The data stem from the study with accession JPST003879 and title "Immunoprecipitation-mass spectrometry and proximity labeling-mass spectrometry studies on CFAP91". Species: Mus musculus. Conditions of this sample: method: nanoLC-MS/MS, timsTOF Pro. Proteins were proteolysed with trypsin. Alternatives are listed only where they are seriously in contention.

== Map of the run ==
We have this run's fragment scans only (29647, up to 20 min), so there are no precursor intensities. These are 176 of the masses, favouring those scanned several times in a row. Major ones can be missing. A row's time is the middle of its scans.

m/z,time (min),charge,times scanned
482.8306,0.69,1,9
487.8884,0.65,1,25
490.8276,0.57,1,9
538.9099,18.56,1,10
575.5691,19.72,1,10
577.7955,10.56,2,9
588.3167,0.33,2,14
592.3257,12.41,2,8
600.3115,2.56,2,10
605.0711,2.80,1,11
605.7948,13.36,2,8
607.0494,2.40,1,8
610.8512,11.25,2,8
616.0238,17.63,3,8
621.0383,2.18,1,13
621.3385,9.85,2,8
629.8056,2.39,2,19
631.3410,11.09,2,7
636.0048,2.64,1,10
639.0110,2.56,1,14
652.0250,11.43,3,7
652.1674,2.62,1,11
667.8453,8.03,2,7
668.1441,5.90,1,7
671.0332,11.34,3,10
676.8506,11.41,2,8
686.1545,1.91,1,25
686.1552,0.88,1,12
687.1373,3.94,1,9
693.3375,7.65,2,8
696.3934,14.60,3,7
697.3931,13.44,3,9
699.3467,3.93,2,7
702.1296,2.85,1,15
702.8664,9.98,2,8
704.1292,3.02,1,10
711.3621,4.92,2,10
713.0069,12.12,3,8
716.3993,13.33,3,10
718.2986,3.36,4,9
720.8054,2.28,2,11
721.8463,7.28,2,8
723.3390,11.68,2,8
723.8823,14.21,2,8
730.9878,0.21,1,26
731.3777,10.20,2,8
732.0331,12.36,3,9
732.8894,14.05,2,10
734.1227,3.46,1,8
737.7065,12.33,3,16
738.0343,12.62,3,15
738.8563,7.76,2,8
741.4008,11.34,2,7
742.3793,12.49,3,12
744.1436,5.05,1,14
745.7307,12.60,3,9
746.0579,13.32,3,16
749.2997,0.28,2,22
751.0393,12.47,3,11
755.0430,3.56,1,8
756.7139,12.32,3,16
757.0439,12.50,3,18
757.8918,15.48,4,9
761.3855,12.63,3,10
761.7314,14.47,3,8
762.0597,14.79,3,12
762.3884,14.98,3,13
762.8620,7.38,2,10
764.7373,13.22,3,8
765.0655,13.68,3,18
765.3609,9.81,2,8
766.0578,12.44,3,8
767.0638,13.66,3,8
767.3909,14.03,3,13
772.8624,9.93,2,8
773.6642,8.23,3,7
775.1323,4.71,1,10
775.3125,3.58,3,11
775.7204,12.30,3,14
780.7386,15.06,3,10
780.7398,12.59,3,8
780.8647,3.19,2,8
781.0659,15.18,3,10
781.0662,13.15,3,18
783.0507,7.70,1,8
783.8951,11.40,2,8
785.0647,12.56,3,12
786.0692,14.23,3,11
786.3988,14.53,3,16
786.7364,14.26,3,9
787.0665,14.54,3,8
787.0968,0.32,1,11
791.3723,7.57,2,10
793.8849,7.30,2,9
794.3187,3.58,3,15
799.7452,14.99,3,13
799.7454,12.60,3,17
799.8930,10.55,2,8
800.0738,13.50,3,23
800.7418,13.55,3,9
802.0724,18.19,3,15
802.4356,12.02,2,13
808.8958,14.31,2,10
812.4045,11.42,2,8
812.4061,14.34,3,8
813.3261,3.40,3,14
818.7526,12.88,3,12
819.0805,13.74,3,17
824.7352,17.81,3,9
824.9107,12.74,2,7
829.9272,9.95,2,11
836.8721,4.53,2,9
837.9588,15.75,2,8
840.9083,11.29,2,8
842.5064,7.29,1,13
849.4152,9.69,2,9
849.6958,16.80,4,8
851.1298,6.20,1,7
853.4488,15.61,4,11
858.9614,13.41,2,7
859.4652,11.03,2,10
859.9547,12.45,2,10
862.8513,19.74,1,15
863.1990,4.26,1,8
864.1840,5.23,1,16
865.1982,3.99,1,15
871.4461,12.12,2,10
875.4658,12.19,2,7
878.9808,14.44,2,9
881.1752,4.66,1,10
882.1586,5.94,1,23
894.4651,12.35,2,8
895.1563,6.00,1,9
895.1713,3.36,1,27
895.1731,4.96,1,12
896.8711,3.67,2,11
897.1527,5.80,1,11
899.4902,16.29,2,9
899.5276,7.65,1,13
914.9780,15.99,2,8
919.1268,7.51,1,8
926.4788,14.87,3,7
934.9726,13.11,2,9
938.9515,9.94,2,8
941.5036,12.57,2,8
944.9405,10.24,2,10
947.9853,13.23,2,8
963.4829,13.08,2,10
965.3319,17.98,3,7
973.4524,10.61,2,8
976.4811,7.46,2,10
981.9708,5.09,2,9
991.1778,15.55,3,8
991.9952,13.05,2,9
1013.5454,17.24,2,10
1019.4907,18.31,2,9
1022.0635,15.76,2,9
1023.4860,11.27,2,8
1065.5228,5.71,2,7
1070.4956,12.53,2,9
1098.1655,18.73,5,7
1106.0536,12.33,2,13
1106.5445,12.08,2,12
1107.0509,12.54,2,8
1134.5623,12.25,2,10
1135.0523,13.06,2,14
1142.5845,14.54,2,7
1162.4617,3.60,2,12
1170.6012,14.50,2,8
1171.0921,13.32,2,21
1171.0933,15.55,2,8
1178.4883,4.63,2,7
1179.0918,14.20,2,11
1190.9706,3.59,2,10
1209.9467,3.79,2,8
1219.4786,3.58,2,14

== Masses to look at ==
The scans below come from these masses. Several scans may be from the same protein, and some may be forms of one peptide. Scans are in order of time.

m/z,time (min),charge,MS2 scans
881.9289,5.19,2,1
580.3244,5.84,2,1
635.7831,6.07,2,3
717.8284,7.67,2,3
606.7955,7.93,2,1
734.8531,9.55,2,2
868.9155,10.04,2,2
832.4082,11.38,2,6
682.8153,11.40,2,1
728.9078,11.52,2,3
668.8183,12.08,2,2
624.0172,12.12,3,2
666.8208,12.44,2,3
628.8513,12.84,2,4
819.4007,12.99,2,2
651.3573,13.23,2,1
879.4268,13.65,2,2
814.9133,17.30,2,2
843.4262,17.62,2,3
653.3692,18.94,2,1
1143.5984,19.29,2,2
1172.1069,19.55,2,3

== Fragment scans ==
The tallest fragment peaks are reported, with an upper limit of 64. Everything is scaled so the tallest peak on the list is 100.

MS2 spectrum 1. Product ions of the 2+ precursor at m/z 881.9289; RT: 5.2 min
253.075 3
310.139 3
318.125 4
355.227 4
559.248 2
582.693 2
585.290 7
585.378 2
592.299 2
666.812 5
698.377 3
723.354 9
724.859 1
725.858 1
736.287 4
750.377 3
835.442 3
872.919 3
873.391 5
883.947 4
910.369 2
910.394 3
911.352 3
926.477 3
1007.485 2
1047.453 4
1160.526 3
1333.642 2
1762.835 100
Plausible peptides:
- STEIATIHC[+57.0215]SAQTTSR - fairly high, 90%
Source protein: Cytoplasmic dynein 2 heavy chain 1 (Dync2h1, Q45VK7)
Assignments: 592.299 -> y5, 910.394 -> y8, 1047.453 -> y9, 1160.526 -> y10, 666.812 -> y12^2+, 723.354 -> y13^2+, 318.125 -> b3, 873.391 -> precursor-NH3^2+

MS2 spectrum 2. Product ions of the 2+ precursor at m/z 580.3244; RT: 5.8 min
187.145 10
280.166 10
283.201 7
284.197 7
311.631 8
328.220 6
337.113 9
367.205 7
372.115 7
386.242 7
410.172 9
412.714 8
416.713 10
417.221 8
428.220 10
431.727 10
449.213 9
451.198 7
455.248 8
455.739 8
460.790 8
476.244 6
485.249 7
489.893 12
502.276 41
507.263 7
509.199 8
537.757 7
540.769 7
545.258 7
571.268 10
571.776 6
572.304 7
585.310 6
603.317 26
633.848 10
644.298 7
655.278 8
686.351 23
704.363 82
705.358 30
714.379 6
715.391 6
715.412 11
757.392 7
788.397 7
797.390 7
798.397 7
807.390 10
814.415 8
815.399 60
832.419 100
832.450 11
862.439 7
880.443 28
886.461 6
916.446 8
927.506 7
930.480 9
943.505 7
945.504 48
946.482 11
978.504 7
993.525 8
Plausible peptides:
- TLLQTTGAQAR - high, 99%
Source protein: DDHD domain containing 1 (Ddhd1, F8WIJ5)
Assignments: 603.317 -> y6, 704.363 -> y7, 832.419 -> y8, 416.713 -> y8^2+, 945.504 -> y9, 328.220 -> b3, 715.391 -> b7, 428.220 -> y4-NH3, 585.310 -> y6-H2O, 686.351 -> y7-H2O, 814.415 -> y8-H2O, 815.399 -> y8-NH3, 187.145 -> a2

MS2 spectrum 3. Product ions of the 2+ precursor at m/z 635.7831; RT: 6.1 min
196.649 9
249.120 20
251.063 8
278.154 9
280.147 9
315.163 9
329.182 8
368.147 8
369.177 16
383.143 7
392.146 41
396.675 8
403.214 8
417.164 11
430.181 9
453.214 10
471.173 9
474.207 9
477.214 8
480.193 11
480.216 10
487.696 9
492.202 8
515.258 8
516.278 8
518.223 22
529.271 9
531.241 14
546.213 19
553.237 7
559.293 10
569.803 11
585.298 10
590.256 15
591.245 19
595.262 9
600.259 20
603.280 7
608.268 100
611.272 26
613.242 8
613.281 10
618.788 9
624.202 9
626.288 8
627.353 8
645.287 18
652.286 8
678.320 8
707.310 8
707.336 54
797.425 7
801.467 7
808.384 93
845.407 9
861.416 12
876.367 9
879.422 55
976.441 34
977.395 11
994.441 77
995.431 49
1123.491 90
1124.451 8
Plausible peptides:
- FEDATVQSDMK - high, 99%
Source protein: Heat shock-related 70 kDa protein 2 (Hspa2, P17156)
Assignments: 278.154 -> y2, 480.216 -> y4, 608.268 -> y5, 707.336 -> y6, 808.384 -> y7, 879.422 -> y8, 994.441 -> y9, 1123.491 -> y10, 392.146 -> b3, 1124.451 -> b10, 590.256 -> y5-H2O, 591.245 -> y5-NH3, 861.416 -> y8-H2O, 976.441 -> y9-H2O, 553.237 -> y10-H2O^2+, 546.213 -> b5-H2O, 645.287 -> b6-H2O, 249.120 -> a2, 315.163 -> int VQS, 329.182 -> int TVQ

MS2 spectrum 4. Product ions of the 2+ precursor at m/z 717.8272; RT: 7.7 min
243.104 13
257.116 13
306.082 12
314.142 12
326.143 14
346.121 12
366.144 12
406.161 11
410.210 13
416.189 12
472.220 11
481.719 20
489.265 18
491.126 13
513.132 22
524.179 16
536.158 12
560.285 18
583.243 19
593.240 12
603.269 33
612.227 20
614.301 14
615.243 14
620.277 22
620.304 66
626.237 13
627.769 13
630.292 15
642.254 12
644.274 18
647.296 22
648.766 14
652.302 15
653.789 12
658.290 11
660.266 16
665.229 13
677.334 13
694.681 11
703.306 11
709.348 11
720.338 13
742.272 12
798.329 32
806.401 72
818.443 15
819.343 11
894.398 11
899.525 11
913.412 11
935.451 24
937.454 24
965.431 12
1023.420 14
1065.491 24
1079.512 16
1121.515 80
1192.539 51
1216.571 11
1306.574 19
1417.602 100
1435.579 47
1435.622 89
Plausible peptides:
- [+57.0215]-ANAGEESVMNLDK - medium, 75%
Source protein: Succinate dehydrogenase [ubiquinone] flavoprotein subunit, mitochondrial (Sdha, Q8K2B3), if the peptide is right
Assignments: 489.265 -> y4, 620.304 -> y5, 806.401 -> y7, 935.451 -> y8, 1121.515 -> y10, 1192.539 -> y11, 1306.574 -> y12, 653.789 -> y12^2+, 243.104 -> b2, 314.142 -> b3, 603.269 -> y5-NH3, 612.227 -> b6-NH3, 798.329 -> b8-NH3, 346.121 -> int EES

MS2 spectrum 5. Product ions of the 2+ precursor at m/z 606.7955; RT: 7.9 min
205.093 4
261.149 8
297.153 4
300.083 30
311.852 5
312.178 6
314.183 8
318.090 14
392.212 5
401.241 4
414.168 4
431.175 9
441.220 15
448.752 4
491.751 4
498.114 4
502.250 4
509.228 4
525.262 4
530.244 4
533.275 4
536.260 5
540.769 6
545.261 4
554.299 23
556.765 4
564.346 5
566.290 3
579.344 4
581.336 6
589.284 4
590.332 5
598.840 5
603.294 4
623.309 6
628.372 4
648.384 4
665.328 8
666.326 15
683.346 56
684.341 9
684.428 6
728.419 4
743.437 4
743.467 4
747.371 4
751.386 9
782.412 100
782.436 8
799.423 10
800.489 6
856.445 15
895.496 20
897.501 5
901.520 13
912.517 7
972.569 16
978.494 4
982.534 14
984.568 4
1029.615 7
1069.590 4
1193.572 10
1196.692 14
Plausible peptides:
- DDSLVELEHR - high, 99%
Source protein: DDHD domain containing 1 (Ddhd1, F8WIJ5)
Assignments: 312.178 -> y2, 441.220 -> y3, 554.299 -> y4, 683.346 -> y5, 782.412 -> y6, 895.496 -> y7, 982.534 -> y8, 318.090 -> b3, 431.175 -> b4, 530.244 -> b5, 665.328 -> y5-H2O, 666.326 -> y5-NH3, 540.769 -> y9-NH3^2+, 300.083 -> b3-H2O, 502.250 -> a5

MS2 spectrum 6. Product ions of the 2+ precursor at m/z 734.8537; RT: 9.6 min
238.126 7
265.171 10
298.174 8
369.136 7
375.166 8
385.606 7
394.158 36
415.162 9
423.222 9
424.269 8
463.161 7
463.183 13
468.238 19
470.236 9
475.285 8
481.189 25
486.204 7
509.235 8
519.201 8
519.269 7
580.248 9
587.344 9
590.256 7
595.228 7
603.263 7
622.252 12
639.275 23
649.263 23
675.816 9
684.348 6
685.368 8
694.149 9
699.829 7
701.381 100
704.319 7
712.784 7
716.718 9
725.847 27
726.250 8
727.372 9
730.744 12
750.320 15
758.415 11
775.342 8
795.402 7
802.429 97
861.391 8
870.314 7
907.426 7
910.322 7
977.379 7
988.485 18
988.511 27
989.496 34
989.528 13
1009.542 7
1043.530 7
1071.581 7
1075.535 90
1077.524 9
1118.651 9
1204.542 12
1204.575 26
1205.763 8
Plausible peptides:
- TYESWTPEQISK - high, 99%
Source protein: Cytoplasmic dynein 2 heavy chain 1 (Dync2h1, Q45VK7)
Assignments: 475.285 -> y4, 701.381 -> y6, 802.429 -> y7, 988.511 -> y8, 1075.535 -> y9, 1204.575 -> y10, 394.158 -> b3, 481.189 -> b4, 684.348 -> y6-NH3, 675.816 -> y11-NH3^2+, 463.183 -> b4-H2O, 649.263 -> b5-H2O, 725.847 -> precursor-H2O^2+, 375.166 -> int SWT

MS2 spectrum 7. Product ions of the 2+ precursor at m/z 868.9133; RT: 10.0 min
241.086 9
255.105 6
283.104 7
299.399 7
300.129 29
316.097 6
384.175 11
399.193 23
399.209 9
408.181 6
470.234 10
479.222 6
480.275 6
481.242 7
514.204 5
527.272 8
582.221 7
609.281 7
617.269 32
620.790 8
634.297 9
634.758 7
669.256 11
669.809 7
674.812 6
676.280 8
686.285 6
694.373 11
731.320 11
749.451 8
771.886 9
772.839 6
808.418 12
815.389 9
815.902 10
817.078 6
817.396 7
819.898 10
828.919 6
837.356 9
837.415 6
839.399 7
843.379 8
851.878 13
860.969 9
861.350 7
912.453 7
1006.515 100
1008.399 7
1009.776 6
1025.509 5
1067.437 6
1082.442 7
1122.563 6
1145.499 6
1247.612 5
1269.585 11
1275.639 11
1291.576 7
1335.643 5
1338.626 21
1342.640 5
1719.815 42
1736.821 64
Plausible peptides:
- [+57.0215]-NQVAM[+15.9949]NPTNTIFDAK - medium, 70%
Source protein: Heat shock-related 70 kDa protein 2 (Hspa2, P17156), if the peptide is right
Assignments: 694.373 -> y6, 808.418 -> y7, 1006.515 -> y9, 634.297 -> y11^2+, 1338.626 -> y12, 669.809 -> y12^2+, 300.129 -> b2, 399.193 -> b3, 470.234 -> b4, 617.269 -> b5, 731.320 -> b6, 283.104 -> b2-NH3, 1736.821 -> precursor

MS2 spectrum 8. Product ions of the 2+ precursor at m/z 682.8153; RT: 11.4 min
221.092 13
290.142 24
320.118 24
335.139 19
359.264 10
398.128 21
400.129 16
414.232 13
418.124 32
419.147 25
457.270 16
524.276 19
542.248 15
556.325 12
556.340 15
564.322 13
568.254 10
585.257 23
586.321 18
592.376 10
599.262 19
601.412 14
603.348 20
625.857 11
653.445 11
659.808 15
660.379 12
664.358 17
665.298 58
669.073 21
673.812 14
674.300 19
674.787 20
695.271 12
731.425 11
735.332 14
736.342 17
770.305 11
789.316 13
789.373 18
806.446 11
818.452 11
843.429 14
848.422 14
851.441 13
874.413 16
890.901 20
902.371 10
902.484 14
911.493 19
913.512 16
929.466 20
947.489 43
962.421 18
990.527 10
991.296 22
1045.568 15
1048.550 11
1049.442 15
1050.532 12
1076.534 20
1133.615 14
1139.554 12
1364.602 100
Plausible peptides:
- C[+57.0215]QEVINW[+31.9898]LDR - fairly high, 85%
Source protein: Heat shock-related 70 kDa protein 2 (Hspa2, P17156)
Assignments: 290.142 -> y2, 735.332 -> y5, 848.422 -> y6, 947.489 -> y7, 1076.534 -> y8, 962.421 -> b7, 929.466 -> y7-H2O, 400.129 -> b3-H2O, 673.812 -> precursor-H2O^2+, 674.300 -> precursor-NH3^2+

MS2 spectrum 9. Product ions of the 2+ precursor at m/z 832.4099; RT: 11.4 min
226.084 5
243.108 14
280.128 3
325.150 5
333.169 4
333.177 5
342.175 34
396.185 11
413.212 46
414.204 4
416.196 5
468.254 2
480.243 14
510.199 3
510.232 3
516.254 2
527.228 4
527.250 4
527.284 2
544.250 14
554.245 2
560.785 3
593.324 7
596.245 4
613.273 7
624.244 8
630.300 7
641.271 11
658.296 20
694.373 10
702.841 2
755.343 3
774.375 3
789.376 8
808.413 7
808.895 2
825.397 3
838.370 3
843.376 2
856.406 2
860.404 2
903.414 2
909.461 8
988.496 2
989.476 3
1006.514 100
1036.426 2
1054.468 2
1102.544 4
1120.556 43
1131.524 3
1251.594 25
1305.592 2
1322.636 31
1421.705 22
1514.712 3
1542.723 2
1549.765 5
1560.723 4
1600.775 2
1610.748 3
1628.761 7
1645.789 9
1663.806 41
Plausible peptides:
- NQVAMNPTNTIFDAK - high, 99%
Source protein: Heat shock-related 70 kDa protein 2 (Hspa2, P17156)
Assignments: 333.177 -> y3, 480.243 -> y4, 593.324 -> y5, 694.373 -> y6, 808.413 -> y7, 909.461 -> y8, 1006.514 -> y9, 1120.556 -> y10, 560.785 -> y10^2+, 1251.594 -> y11, 1322.636 -> y12, 1421.705 -> y13, 1549.765 -> y14, 243.108 -> b2, 342.175 -> b3, 413.212 -> b4, 544.250 -> b5, 658.296 -> b6, 755.343 -> b7, 856.406 -> b8, 988.496 -> y9-H2O, 989.476 -> y9-NH3, 1102.544 -> y10-H2O, 1305.592 -> y12-NH3, 702.841 -> y13-NH3^2+, 226.084 -> b2-NH3, 325.150 -> b3-NH3, 396.185 -> b4-NH3, 527.228 -> b5-NH3, 641.271 -> b6-NH3, 838.370 -> b8-H2O, 1054.468 -> b10-NH3, 516.254 -> a5, 630.300 -> a6, 1663.806 -> precursor, 416.196 -> int VAMN

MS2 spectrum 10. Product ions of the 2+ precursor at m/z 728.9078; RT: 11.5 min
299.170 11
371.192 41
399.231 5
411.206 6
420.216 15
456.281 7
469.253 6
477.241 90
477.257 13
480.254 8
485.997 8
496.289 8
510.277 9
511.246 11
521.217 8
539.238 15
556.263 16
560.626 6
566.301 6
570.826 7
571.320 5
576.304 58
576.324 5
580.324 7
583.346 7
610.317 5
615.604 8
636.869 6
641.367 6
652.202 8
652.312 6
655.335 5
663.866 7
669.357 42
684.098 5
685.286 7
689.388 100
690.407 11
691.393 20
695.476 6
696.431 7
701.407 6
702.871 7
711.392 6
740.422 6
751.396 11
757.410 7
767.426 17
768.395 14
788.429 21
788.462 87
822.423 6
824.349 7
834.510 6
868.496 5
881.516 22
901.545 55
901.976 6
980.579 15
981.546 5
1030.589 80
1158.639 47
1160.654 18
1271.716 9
Plausible peptides:
- GQIQEIVLVGGSTR - high, 99%
Source protein: Heat shock-related 70 kDa protein 2 (Hspa2, P17156)
Assignments: 420.216 -> y4, 477.241 -> y5, 576.304 -> y6, 689.388 -> y7, 788.462 -> y8, 901.545 -> y9, 1030.589 -> y10, 1158.639 -> y11, 1271.716 -> y12, 299.170 -> b3, 556.263 -> b5, 669.357 -> b6, 881.516 -> b8, 980.579 -> b9, 570.826 -> y11-H2O^2+, 571.320 -> y11-NH3^2+, 691.393 -> y13-H2O^2+, 539.238 -> b5-NH3, 751.396 -> b7-NH3, 371.192 -> int IQE

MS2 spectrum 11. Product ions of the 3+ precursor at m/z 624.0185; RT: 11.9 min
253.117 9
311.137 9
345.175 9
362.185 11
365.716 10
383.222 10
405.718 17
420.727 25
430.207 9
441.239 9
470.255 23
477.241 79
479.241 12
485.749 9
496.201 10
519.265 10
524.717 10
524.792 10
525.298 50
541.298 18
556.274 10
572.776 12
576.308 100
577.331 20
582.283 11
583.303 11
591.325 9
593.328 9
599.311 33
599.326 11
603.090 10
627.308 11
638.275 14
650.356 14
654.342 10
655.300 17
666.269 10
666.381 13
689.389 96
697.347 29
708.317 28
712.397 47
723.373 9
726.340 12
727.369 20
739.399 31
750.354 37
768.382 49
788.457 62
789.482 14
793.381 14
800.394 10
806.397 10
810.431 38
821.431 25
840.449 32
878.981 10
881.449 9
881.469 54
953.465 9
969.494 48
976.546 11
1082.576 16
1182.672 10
Plausible peptides:
- [+57.0215]-LDKGQIQEIVLVGGSTR - low, 45%
- LD[+57.0215]KGQIQEIVLVGGSTR - very low, 20%
- LDK[+57.0215]GQIQEIVLVGGSTR - very low, 10%
Source protein: Heat shock-related 70 kDa protein 2 (Hspa2, P17156), if the peptide is right
Assignments for the leading candidate: 477.241 -> y5, 576.308 -> y6, 689.389 -> y7, 788.457 -> y8, 599.311 -> b5, 712.397 -> b6, 840.449 -> b7, 420.727 -> b7^2+, 969.494 -> b8, 1082.576 -> b9, 591.325 -> b10^2+, 582.283 -> b5-NH3, 470.255 -> int QEIV

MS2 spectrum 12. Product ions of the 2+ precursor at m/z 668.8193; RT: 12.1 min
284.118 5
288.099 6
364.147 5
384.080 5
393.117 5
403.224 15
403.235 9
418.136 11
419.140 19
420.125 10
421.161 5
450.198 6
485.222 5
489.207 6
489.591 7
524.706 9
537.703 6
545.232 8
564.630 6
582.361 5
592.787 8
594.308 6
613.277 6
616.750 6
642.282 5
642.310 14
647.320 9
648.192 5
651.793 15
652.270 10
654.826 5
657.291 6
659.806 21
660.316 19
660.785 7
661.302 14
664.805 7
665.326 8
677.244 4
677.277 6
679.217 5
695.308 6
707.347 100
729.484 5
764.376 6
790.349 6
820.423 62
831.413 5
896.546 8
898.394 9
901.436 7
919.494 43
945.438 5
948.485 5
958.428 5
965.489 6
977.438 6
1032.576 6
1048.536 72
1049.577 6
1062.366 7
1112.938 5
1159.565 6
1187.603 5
Against scan 8, the neutral mass is about 27.99 Da lighter. Moved by the same mass: scan 8's y5 to 707.347, y6 to 820.423, y7 to 919.494, y8 to 1048.536.
Plausible peptides:
- C[+57.0215]QEVINW[+3.9949]LDR - fairly high, 85%
Source protein: Heat shock-related 70 kDa protein 2 (Hspa2, P17156)
Assignments: 403.235 -> y3, 707.347 -> y5, 820.423 -> y6, 919.494 -> y7, 1048.536 -> y8, 418.136 -> b3, 1159.565 -> y9-NH3, 659.806 -> precursor-H2O^2+, 660.316 -> precursor-NH3^2+

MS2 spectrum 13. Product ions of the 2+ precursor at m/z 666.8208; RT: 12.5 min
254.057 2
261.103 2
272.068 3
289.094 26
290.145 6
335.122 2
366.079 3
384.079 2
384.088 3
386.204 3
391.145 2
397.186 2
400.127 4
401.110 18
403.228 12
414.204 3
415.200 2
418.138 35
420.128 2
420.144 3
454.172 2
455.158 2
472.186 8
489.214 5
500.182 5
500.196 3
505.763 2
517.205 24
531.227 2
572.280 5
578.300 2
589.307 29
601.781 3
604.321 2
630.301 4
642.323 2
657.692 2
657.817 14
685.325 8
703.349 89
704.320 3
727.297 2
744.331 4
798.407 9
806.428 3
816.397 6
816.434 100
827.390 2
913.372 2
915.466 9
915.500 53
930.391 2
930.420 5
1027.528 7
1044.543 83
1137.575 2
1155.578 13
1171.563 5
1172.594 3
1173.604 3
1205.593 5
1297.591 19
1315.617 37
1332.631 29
Against scan 12, this peptide measures about 4.00 Da lighter. Recurring here: that scan's b3 and y3. Shifted by that mass: scan 12's y5 to 703.349, y6 to 816.434, y7 to 915.500, y8 to 1044.543.
Plausible peptides:
- C[+57.0215]QEVINWLDR - high, 99%
Source protein: Heat shock-related 70 kDa protein 2 (Hspa2, P17156)
Assignments: 290.145 -> y2, 403.228 -> y3, 589.307 -> y4, 703.349 -> y5, 816.434 -> y6, 915.500 -> y7, 1044.543 -> y8, 1172.594 -> y9, 289.094 -> b2, 418.138 -> b3, 517.205 -> b4, 744.331 -> b6, 386.204 -> y3-NH3, 572.280 -> y4-NH3, 1155.578 -> y9-NH3, 272.068 -> b2-NH3, 400.127 -> b3-H2O, 401.110 -> b3-NH3, 500.182 -> b4-NH3, 261.103 -> a2, 657.817 -> precursor-H2O^2+, 1332.631 -> precursor, 1173.604 -> y9 13C

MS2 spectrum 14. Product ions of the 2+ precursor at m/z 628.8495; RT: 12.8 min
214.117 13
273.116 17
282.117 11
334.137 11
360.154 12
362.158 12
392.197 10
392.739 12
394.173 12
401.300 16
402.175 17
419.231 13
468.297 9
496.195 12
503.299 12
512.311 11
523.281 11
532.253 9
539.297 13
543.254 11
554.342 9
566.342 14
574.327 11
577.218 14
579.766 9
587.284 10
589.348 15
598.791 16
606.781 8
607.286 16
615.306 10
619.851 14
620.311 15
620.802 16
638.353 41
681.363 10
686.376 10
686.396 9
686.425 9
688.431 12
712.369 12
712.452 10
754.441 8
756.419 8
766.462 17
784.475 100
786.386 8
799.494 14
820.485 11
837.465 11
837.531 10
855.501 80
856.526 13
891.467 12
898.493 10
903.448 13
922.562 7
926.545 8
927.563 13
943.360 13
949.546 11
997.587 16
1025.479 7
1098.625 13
Plausible peptides:
- ASTAAAPLAAWVK - high, 99%
Source protein: Cytoplasmic dynein 2 heavy chain 1 (Dync2h1, Q45VK7)
Assignments: 503.299 -> y4, 574.327 -> y5, 784.475 -> y7, 392.739 -> y7^2+, 855.501 -> y8, 926.545 -> y9, 997.587 -> y10, 1098.625 -> y11, 619.851 -> precursor-H2O^2+, 214.117 -> int AAA, 539.297 -> int PLAAW

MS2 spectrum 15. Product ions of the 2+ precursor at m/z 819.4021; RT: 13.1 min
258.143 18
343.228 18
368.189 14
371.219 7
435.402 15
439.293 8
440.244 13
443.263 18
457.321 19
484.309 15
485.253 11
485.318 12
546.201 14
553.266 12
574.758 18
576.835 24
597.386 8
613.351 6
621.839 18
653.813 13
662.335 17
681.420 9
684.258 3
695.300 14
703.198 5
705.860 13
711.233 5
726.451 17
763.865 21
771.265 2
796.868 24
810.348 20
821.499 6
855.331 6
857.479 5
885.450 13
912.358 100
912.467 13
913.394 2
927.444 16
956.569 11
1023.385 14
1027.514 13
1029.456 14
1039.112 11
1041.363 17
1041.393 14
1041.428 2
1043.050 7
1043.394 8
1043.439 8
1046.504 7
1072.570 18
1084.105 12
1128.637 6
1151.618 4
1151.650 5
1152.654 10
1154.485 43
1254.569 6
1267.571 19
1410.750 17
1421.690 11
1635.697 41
Plausible peptides:
- ISGLLLEGC[+57.0215]SFDGNR - high, 99%
Source protein: Cytoplasmic dynein 2 heavy chain 1 (Dync2h1, Q45VK7)
Assignments: 695.300 -> y6, 855.331 -> y7, 912.358 -> y8, 1041.393 -> y9, 1154.485 -> y10, 1267.571 -> y11, 258.143 -> b3, 371.219 -> b4, 484.309 -> b5, 597.386 -> b6, 726.451 -> b7, 1023.385 -> y9-H2O

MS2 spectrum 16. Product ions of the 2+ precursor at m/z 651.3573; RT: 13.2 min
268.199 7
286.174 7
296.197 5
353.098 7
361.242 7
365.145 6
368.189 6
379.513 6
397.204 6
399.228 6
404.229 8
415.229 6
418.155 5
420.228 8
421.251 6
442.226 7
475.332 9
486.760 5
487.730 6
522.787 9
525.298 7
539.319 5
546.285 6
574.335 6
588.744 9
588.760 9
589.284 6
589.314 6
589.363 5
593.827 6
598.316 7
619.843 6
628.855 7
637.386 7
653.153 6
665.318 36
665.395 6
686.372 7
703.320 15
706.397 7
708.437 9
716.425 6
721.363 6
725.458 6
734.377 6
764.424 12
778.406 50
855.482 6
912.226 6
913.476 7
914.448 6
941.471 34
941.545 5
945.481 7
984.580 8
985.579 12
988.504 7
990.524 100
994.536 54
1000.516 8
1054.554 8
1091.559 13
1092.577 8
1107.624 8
Plausible peptides:
- [+57.0215]-HLLDELYITK - medium, 70%
- H[+57.0215]LLDELYITK - very low, 20%
Source protein: DDHD domain containing 1 (Ddhd1, F8WIJ5)
Assignments for the leading candidate: 361.242 -> y3, 637.386 -> y5, 994.536 -> y8, 1107.624 -> y9, 421.251 -> b3, 665.318 -> b5, 778.406 -> b6, 941.471 -> b7, 1054.554 -> b8, 913.476 -> a7

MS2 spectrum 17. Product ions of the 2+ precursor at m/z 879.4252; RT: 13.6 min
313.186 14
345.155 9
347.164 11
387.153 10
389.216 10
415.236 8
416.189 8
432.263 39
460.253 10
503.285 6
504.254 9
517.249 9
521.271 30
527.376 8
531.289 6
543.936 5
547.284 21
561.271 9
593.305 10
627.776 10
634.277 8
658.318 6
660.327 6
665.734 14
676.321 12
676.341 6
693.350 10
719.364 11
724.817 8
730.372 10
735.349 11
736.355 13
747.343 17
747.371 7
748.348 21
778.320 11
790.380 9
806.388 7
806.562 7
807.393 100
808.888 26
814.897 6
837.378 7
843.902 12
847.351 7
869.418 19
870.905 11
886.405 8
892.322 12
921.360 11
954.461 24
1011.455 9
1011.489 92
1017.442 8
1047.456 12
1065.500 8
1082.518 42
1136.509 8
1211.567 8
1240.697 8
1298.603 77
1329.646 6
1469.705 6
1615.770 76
Plausible peptides:
- AAFGLSEAGFNTAC[+57.0215]LTK - high, 99%
Source protein: Succinate dehydrogenase [ubiquinone] flavoprotein subunit, mitochondrial (Sdha, Q8K2B3)
Assignments: 521.271 -> y4, 693.350 -> y6, 807.393 -> y7, 954.461 -> y8, 1011.489 -> y9, 1082.518 -> y10, 1211.567 -> y11, 1298.603 -> y12, 1615.770 -> y15, 843.902 -> y16^2+, 347.164 -> b4, 460.253 -> b5, 547.284 -> b6, 676.321 -> b7, 747.371 -> b8, 1065.500 -> b11, 504.254 -> y4-NH3, 676.341 -> y6-NH3, 790.380 -> y7-NH3, 658.318 -> b7-H2O, 719.364 -> a8, 870.905 -> precursor-NH3^2+, 345.155 -> int AC[+57.0215]L, 389.216 -> int AFGL

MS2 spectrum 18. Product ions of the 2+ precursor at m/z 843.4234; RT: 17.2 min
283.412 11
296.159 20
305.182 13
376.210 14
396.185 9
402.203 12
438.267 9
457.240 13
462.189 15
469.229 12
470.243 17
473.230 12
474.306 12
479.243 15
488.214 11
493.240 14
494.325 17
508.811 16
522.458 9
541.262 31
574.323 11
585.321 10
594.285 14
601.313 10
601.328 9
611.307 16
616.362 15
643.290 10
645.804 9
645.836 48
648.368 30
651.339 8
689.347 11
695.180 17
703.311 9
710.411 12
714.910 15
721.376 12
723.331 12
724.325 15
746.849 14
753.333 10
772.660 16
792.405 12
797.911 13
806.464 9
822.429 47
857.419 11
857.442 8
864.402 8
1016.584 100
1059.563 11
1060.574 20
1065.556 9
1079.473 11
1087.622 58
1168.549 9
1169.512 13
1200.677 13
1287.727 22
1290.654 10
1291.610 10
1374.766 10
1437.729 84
Plausible peptides: none found

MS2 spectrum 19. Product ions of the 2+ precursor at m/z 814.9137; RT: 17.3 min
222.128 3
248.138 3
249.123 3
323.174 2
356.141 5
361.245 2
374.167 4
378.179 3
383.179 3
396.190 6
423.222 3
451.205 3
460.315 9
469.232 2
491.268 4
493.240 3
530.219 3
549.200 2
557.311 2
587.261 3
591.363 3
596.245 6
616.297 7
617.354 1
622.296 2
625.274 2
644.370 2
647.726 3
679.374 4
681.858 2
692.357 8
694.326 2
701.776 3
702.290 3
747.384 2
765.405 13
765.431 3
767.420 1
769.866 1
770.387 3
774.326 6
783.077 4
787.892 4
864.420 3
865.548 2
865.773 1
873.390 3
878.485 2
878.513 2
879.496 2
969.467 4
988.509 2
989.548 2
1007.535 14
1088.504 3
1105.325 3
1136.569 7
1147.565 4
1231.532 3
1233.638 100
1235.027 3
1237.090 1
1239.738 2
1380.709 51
Plausible peptides:
- TFFPEEISSMVLTK - high, 99%
Source protein: Heat shock-related 70 kDa protein 2 (Hspa2, P17156)
Assignments: 361.245 -> y3, 460.315 -> y4, 591.363 -> y5, 765.405 -> y7, 878.513 -> y8, 1007.535 -> y9, 1136.569 -> y10, 1233.638 -> y11, 1380.709 -> y12, 249.123 -> b2, 396.190 -> b3, 493.240 -> b4, 622.296 -> b5, 864.420 -> b7, 989.548 -> y9-H2O, 681.858 -> y12-H2O^2+, 378.179 -> b3-H2O, 469.232 -> int PEEI

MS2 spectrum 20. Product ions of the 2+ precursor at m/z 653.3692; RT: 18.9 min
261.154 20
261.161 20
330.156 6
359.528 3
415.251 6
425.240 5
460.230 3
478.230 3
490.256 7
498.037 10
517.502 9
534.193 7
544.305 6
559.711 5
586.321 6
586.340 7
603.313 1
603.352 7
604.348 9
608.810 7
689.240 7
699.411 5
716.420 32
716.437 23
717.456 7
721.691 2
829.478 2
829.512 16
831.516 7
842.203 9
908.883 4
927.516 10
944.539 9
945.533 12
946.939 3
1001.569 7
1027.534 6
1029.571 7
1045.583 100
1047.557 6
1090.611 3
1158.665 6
Plausible peptides:
- FLTDIILDSIR - high, 99%
Source protein: BTB/POZ domain-containing protein KCTD19 (Kctd19, Q562E2)
Assignments: 490.256 -> y4, 603.352 -> y5, 716.437 -> y6, 829.512 -> y7, 944.539 -> y8, 1045.583 -> y9, 1158.665 -> y10, 261.161 -> b2, 586.321 -> y5-NH3, 699.411 -> y6-NH3, 927.516 -> y8-NH3

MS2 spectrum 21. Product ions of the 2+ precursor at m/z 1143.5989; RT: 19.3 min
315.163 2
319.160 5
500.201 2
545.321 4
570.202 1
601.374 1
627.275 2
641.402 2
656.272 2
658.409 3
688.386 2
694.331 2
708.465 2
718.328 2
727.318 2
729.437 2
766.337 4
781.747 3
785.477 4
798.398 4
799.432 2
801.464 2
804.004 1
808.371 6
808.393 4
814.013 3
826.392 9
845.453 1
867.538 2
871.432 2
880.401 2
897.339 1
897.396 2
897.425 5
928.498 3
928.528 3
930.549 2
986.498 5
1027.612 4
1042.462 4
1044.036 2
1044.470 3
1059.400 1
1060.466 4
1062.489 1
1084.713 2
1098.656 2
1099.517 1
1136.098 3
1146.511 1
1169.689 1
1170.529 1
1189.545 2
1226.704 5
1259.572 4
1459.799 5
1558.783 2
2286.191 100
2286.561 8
Plausible peptides:
- SINPDEAVAYGAAVQAAILIGDK - high, 99%
Source protein: Heat shock-related 70 kDa protein 2 (Hspa2, P17156)
Assignments: 319.160 -> y3, 545.321 -> y5, 658.409 -> y6, 729.437 -> y7, 928.528 -> y9, 1027.612 -> y10, 1098.656 -> y11, 1169.689 -> y12, 1226.704 -> y13, 986.498 -> y20^2+, 315.163 -> b3, 656.272 -> b6, 727.318 -> b7, 826.392 -> b8, 897.425 -> b9, 1060.466 -> b10, 1259.572 -> b13, 808.393 -> b8-H2O, 880.401 -> b9-NH3, 1042.462 -> b10-H2O, 1099.517 -> b11-H2O, 1170.529 -> b12-H2O, 798.398 -> a8, 2286.191 -> precursor

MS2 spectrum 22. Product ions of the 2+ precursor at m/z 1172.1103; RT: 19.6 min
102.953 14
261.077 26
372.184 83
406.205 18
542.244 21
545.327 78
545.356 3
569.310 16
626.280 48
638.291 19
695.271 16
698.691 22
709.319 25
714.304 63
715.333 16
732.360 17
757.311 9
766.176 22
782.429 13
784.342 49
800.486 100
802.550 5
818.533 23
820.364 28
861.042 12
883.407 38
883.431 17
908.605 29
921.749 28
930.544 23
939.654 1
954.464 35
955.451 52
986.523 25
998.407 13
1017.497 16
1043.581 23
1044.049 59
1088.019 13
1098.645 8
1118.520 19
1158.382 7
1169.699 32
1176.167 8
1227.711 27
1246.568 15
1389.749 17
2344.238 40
Plausible peptides:
- [+57.0215]-SINPDEAVAYGAAVQAAILIGDK - low, 40%
Source protein: Heat shock-related 70 kDa protein 2 (Hspa2, P17156), if the peptide is right
Assignments: 545.327 -> y5, 800.486 -> y8, 1098.645 -> y11, 1169.699 -> y12, 1389.749 -> y14, 986.523 -> y20^2+, 372.184 -> b3, 784.342 -> b7, 883.407 -> b8, 954.464 -> b9

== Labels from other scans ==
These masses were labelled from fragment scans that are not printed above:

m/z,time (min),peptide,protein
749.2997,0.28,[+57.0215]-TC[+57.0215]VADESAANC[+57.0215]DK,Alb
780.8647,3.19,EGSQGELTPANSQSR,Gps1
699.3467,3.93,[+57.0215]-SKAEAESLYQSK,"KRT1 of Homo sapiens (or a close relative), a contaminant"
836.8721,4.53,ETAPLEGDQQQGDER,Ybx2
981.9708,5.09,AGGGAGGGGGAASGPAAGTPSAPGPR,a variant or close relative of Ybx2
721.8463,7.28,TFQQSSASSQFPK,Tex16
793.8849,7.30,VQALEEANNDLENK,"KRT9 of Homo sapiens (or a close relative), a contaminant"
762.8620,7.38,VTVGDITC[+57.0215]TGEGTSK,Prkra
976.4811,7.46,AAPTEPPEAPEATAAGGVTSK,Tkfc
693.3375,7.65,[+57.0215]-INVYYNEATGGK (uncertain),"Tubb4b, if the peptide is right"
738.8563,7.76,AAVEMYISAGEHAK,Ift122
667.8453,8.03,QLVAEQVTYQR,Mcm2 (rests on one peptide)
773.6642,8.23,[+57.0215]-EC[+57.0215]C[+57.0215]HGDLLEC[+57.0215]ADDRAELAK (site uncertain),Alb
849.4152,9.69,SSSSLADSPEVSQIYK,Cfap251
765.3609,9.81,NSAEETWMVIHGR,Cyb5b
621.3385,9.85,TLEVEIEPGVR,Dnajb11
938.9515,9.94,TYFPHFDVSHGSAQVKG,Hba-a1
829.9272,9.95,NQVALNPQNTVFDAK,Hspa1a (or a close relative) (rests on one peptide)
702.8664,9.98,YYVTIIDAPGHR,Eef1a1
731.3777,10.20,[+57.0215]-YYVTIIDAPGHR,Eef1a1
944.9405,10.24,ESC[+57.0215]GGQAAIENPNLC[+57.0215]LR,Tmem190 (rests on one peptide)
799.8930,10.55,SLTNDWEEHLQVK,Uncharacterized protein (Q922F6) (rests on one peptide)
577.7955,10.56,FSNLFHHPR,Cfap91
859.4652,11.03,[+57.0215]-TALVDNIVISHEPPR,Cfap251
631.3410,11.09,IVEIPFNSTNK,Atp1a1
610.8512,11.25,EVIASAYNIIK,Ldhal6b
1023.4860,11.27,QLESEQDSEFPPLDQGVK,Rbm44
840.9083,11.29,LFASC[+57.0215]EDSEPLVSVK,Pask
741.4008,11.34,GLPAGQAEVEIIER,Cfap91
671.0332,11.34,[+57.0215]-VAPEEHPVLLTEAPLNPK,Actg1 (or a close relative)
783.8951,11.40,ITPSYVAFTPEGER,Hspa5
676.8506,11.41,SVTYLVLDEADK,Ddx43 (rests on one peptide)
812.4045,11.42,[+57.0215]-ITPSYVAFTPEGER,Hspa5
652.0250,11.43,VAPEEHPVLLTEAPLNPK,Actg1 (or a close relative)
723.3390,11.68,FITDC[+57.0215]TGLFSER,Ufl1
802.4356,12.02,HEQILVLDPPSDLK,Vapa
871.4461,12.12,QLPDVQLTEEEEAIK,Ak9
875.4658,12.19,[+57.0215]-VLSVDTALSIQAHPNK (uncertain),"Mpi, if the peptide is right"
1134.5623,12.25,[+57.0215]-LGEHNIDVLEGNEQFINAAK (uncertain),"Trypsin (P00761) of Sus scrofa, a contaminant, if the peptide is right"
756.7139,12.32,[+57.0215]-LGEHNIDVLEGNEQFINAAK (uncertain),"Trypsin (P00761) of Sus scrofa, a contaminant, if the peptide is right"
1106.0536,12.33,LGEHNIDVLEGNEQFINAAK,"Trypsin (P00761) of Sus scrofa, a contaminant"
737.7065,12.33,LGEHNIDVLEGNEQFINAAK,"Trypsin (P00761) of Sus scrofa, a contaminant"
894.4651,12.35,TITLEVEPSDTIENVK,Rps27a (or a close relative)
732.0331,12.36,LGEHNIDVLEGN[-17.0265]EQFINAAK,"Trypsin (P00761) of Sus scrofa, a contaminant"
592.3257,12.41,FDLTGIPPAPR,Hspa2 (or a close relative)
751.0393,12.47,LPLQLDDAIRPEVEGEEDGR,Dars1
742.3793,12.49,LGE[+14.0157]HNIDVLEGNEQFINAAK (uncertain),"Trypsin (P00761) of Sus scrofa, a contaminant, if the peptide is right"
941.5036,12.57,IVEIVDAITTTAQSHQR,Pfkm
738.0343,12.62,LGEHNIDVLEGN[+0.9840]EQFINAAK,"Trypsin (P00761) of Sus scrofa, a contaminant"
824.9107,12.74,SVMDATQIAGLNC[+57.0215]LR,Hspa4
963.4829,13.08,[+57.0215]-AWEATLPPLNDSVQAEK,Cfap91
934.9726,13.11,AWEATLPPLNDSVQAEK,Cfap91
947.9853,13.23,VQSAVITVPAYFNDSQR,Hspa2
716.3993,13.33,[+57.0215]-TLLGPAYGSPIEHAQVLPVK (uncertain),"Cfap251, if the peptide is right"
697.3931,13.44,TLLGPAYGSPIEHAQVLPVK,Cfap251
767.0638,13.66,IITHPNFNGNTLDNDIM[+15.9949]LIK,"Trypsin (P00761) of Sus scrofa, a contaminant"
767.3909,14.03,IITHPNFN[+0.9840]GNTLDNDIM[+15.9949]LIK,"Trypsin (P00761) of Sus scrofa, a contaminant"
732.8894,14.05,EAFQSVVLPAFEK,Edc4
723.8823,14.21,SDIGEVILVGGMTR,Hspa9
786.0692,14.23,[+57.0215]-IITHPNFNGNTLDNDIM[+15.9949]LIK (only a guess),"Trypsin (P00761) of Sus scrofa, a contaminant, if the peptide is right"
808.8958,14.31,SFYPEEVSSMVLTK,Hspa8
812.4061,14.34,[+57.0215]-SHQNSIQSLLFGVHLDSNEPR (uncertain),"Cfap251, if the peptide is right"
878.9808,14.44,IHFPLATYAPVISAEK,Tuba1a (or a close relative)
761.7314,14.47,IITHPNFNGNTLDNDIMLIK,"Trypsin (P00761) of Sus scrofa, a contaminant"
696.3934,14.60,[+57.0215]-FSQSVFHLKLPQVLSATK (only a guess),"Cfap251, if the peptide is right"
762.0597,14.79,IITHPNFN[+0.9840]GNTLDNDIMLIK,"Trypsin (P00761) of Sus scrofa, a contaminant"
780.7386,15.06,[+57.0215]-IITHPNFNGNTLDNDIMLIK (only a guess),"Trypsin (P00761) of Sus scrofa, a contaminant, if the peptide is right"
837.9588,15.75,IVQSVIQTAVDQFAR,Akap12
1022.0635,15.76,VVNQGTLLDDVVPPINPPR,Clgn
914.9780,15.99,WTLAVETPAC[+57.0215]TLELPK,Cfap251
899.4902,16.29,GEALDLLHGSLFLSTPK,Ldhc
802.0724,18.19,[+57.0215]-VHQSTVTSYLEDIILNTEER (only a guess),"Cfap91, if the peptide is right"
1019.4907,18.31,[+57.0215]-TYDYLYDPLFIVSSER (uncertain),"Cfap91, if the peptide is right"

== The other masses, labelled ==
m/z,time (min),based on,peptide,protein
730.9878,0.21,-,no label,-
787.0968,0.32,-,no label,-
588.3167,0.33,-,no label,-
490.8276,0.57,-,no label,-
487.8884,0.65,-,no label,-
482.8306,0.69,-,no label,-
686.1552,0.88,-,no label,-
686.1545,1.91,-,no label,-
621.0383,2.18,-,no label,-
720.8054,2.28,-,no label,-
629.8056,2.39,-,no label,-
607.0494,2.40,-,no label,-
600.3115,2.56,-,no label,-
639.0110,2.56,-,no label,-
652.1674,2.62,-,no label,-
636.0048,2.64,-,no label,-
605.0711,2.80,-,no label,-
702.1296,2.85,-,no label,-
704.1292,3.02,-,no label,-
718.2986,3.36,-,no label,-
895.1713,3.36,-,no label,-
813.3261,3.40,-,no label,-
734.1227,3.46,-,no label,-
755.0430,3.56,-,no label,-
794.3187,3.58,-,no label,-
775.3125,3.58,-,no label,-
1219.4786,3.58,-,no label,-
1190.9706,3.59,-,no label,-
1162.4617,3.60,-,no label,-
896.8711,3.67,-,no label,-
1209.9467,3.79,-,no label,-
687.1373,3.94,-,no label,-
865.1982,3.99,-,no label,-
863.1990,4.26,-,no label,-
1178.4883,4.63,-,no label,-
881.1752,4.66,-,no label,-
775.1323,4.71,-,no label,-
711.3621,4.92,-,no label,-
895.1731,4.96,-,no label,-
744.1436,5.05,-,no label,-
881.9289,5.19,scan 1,STEIATIHC[+57.0215]SAQTTSR,Dync2h1
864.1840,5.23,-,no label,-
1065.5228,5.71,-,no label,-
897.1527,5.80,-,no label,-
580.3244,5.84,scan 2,TLLQTTGAQAR,Ddhd1
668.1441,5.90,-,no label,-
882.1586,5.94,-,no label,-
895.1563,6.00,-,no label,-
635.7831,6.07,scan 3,FEDATVQSDMK,Hspa2
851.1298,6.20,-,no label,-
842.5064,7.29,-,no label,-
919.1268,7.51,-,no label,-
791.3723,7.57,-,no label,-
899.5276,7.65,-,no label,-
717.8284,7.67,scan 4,[+57.0215]-ANAGEESVMNLDK (uncertain),"Sdha, if the peptide is right"
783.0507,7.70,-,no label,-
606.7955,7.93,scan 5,DDSLVELEHR,Ddhd1
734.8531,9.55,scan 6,TYESWTPEQISK,Dync2h1
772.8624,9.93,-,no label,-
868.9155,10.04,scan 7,[+57.0215]-NQVAM[+15.9949]NPTNTIFDAK (uncertain),"Hspa2, if the peptide is right"
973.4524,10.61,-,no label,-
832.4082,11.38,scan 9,NQVAMNPTNTIFDAK,Hspa2
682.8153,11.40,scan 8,C[+57.0215]QEVINW[+31.9898]LDR,Hspa2
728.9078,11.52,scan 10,GQIQEIVLVGGSTR,Hspa2
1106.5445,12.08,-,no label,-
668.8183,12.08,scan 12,C[+57.0215]QEVINW[+3.9949]LDR,Hspa2
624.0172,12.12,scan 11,[+57.0215]-LDKGQIQEIVLVGGSTR (only a guess),"Hspa2, if the peptide is right"
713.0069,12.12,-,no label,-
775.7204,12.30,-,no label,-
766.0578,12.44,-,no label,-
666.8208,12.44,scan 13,C[+57.0215]QEVINWLDR,Hspa2
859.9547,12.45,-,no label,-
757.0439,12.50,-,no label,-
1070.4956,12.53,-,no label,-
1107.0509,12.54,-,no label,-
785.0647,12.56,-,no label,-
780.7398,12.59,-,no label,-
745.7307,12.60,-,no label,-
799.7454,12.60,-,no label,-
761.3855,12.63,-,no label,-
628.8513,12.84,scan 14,ASTAAAPLAAWVK,Dync2h1
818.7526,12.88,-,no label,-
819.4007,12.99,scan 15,ISGLLLEGC[+57.0215]SFDGNR,Dync2h1
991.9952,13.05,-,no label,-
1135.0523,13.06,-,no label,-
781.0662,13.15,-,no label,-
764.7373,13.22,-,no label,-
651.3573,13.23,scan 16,[+57.0215]-HLLDELYITK (site uncertain),Ddhd1
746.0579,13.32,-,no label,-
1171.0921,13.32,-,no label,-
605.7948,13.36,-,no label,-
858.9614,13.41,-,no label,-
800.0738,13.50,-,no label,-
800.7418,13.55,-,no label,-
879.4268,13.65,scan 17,AAFGLSEAGFNTAC[+57.0215]LTK,Sdha
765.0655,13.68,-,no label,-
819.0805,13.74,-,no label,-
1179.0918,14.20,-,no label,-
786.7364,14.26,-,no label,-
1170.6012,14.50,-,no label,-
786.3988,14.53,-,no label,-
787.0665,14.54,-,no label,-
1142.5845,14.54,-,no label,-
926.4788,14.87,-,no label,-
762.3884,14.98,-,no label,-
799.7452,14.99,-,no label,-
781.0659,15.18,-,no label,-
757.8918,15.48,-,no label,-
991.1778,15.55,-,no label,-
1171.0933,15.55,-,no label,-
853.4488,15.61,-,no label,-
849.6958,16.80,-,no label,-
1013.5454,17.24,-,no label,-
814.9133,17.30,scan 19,TFFPEEISSMVLTK,Hspa2
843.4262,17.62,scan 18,no label,-
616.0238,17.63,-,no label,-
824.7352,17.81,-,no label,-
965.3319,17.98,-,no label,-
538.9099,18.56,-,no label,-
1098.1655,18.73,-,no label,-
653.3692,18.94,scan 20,FLTDIILDSIR,Kctd19
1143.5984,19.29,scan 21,SINPDEAVAYGAAVQAAILIGDK,Hspa2
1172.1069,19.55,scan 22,[+57.0215]-SINPDEAVAYGAAVQAAILIGDK (only a guess),"Hspa2, if the peptide is right"
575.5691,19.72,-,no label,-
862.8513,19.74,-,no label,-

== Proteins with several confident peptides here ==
- Scans 1, 6, 14 and 15: 4 peptides of Cytoplasmic dynein 2 heavy chain 1 (Dync2h1, Q45VK7). These scans cover residues 2310-2325, 3081-3093, 3842-3853 and 4216-4230 of its 4306 residues.
- Scans 2, 5 and 16: 3 peptides of DDHD domain containing 1 (Ddhd1, F8WIJ5). These scans cover residues 183-193, 596-605 and 855-864 of its 918 residues.
- Scans 3, 8, 9, 10, 12, 13, 19 and 21: 6 peptides of Heat shock-related 70 kDa protein 2 (Hspa2, P17156). These scans cover residues 58-72, 79-89, 114-127, 332-345, 365-387 and 577-586 of its 633 residues. Scans 7, 11 and 22 may belong here too.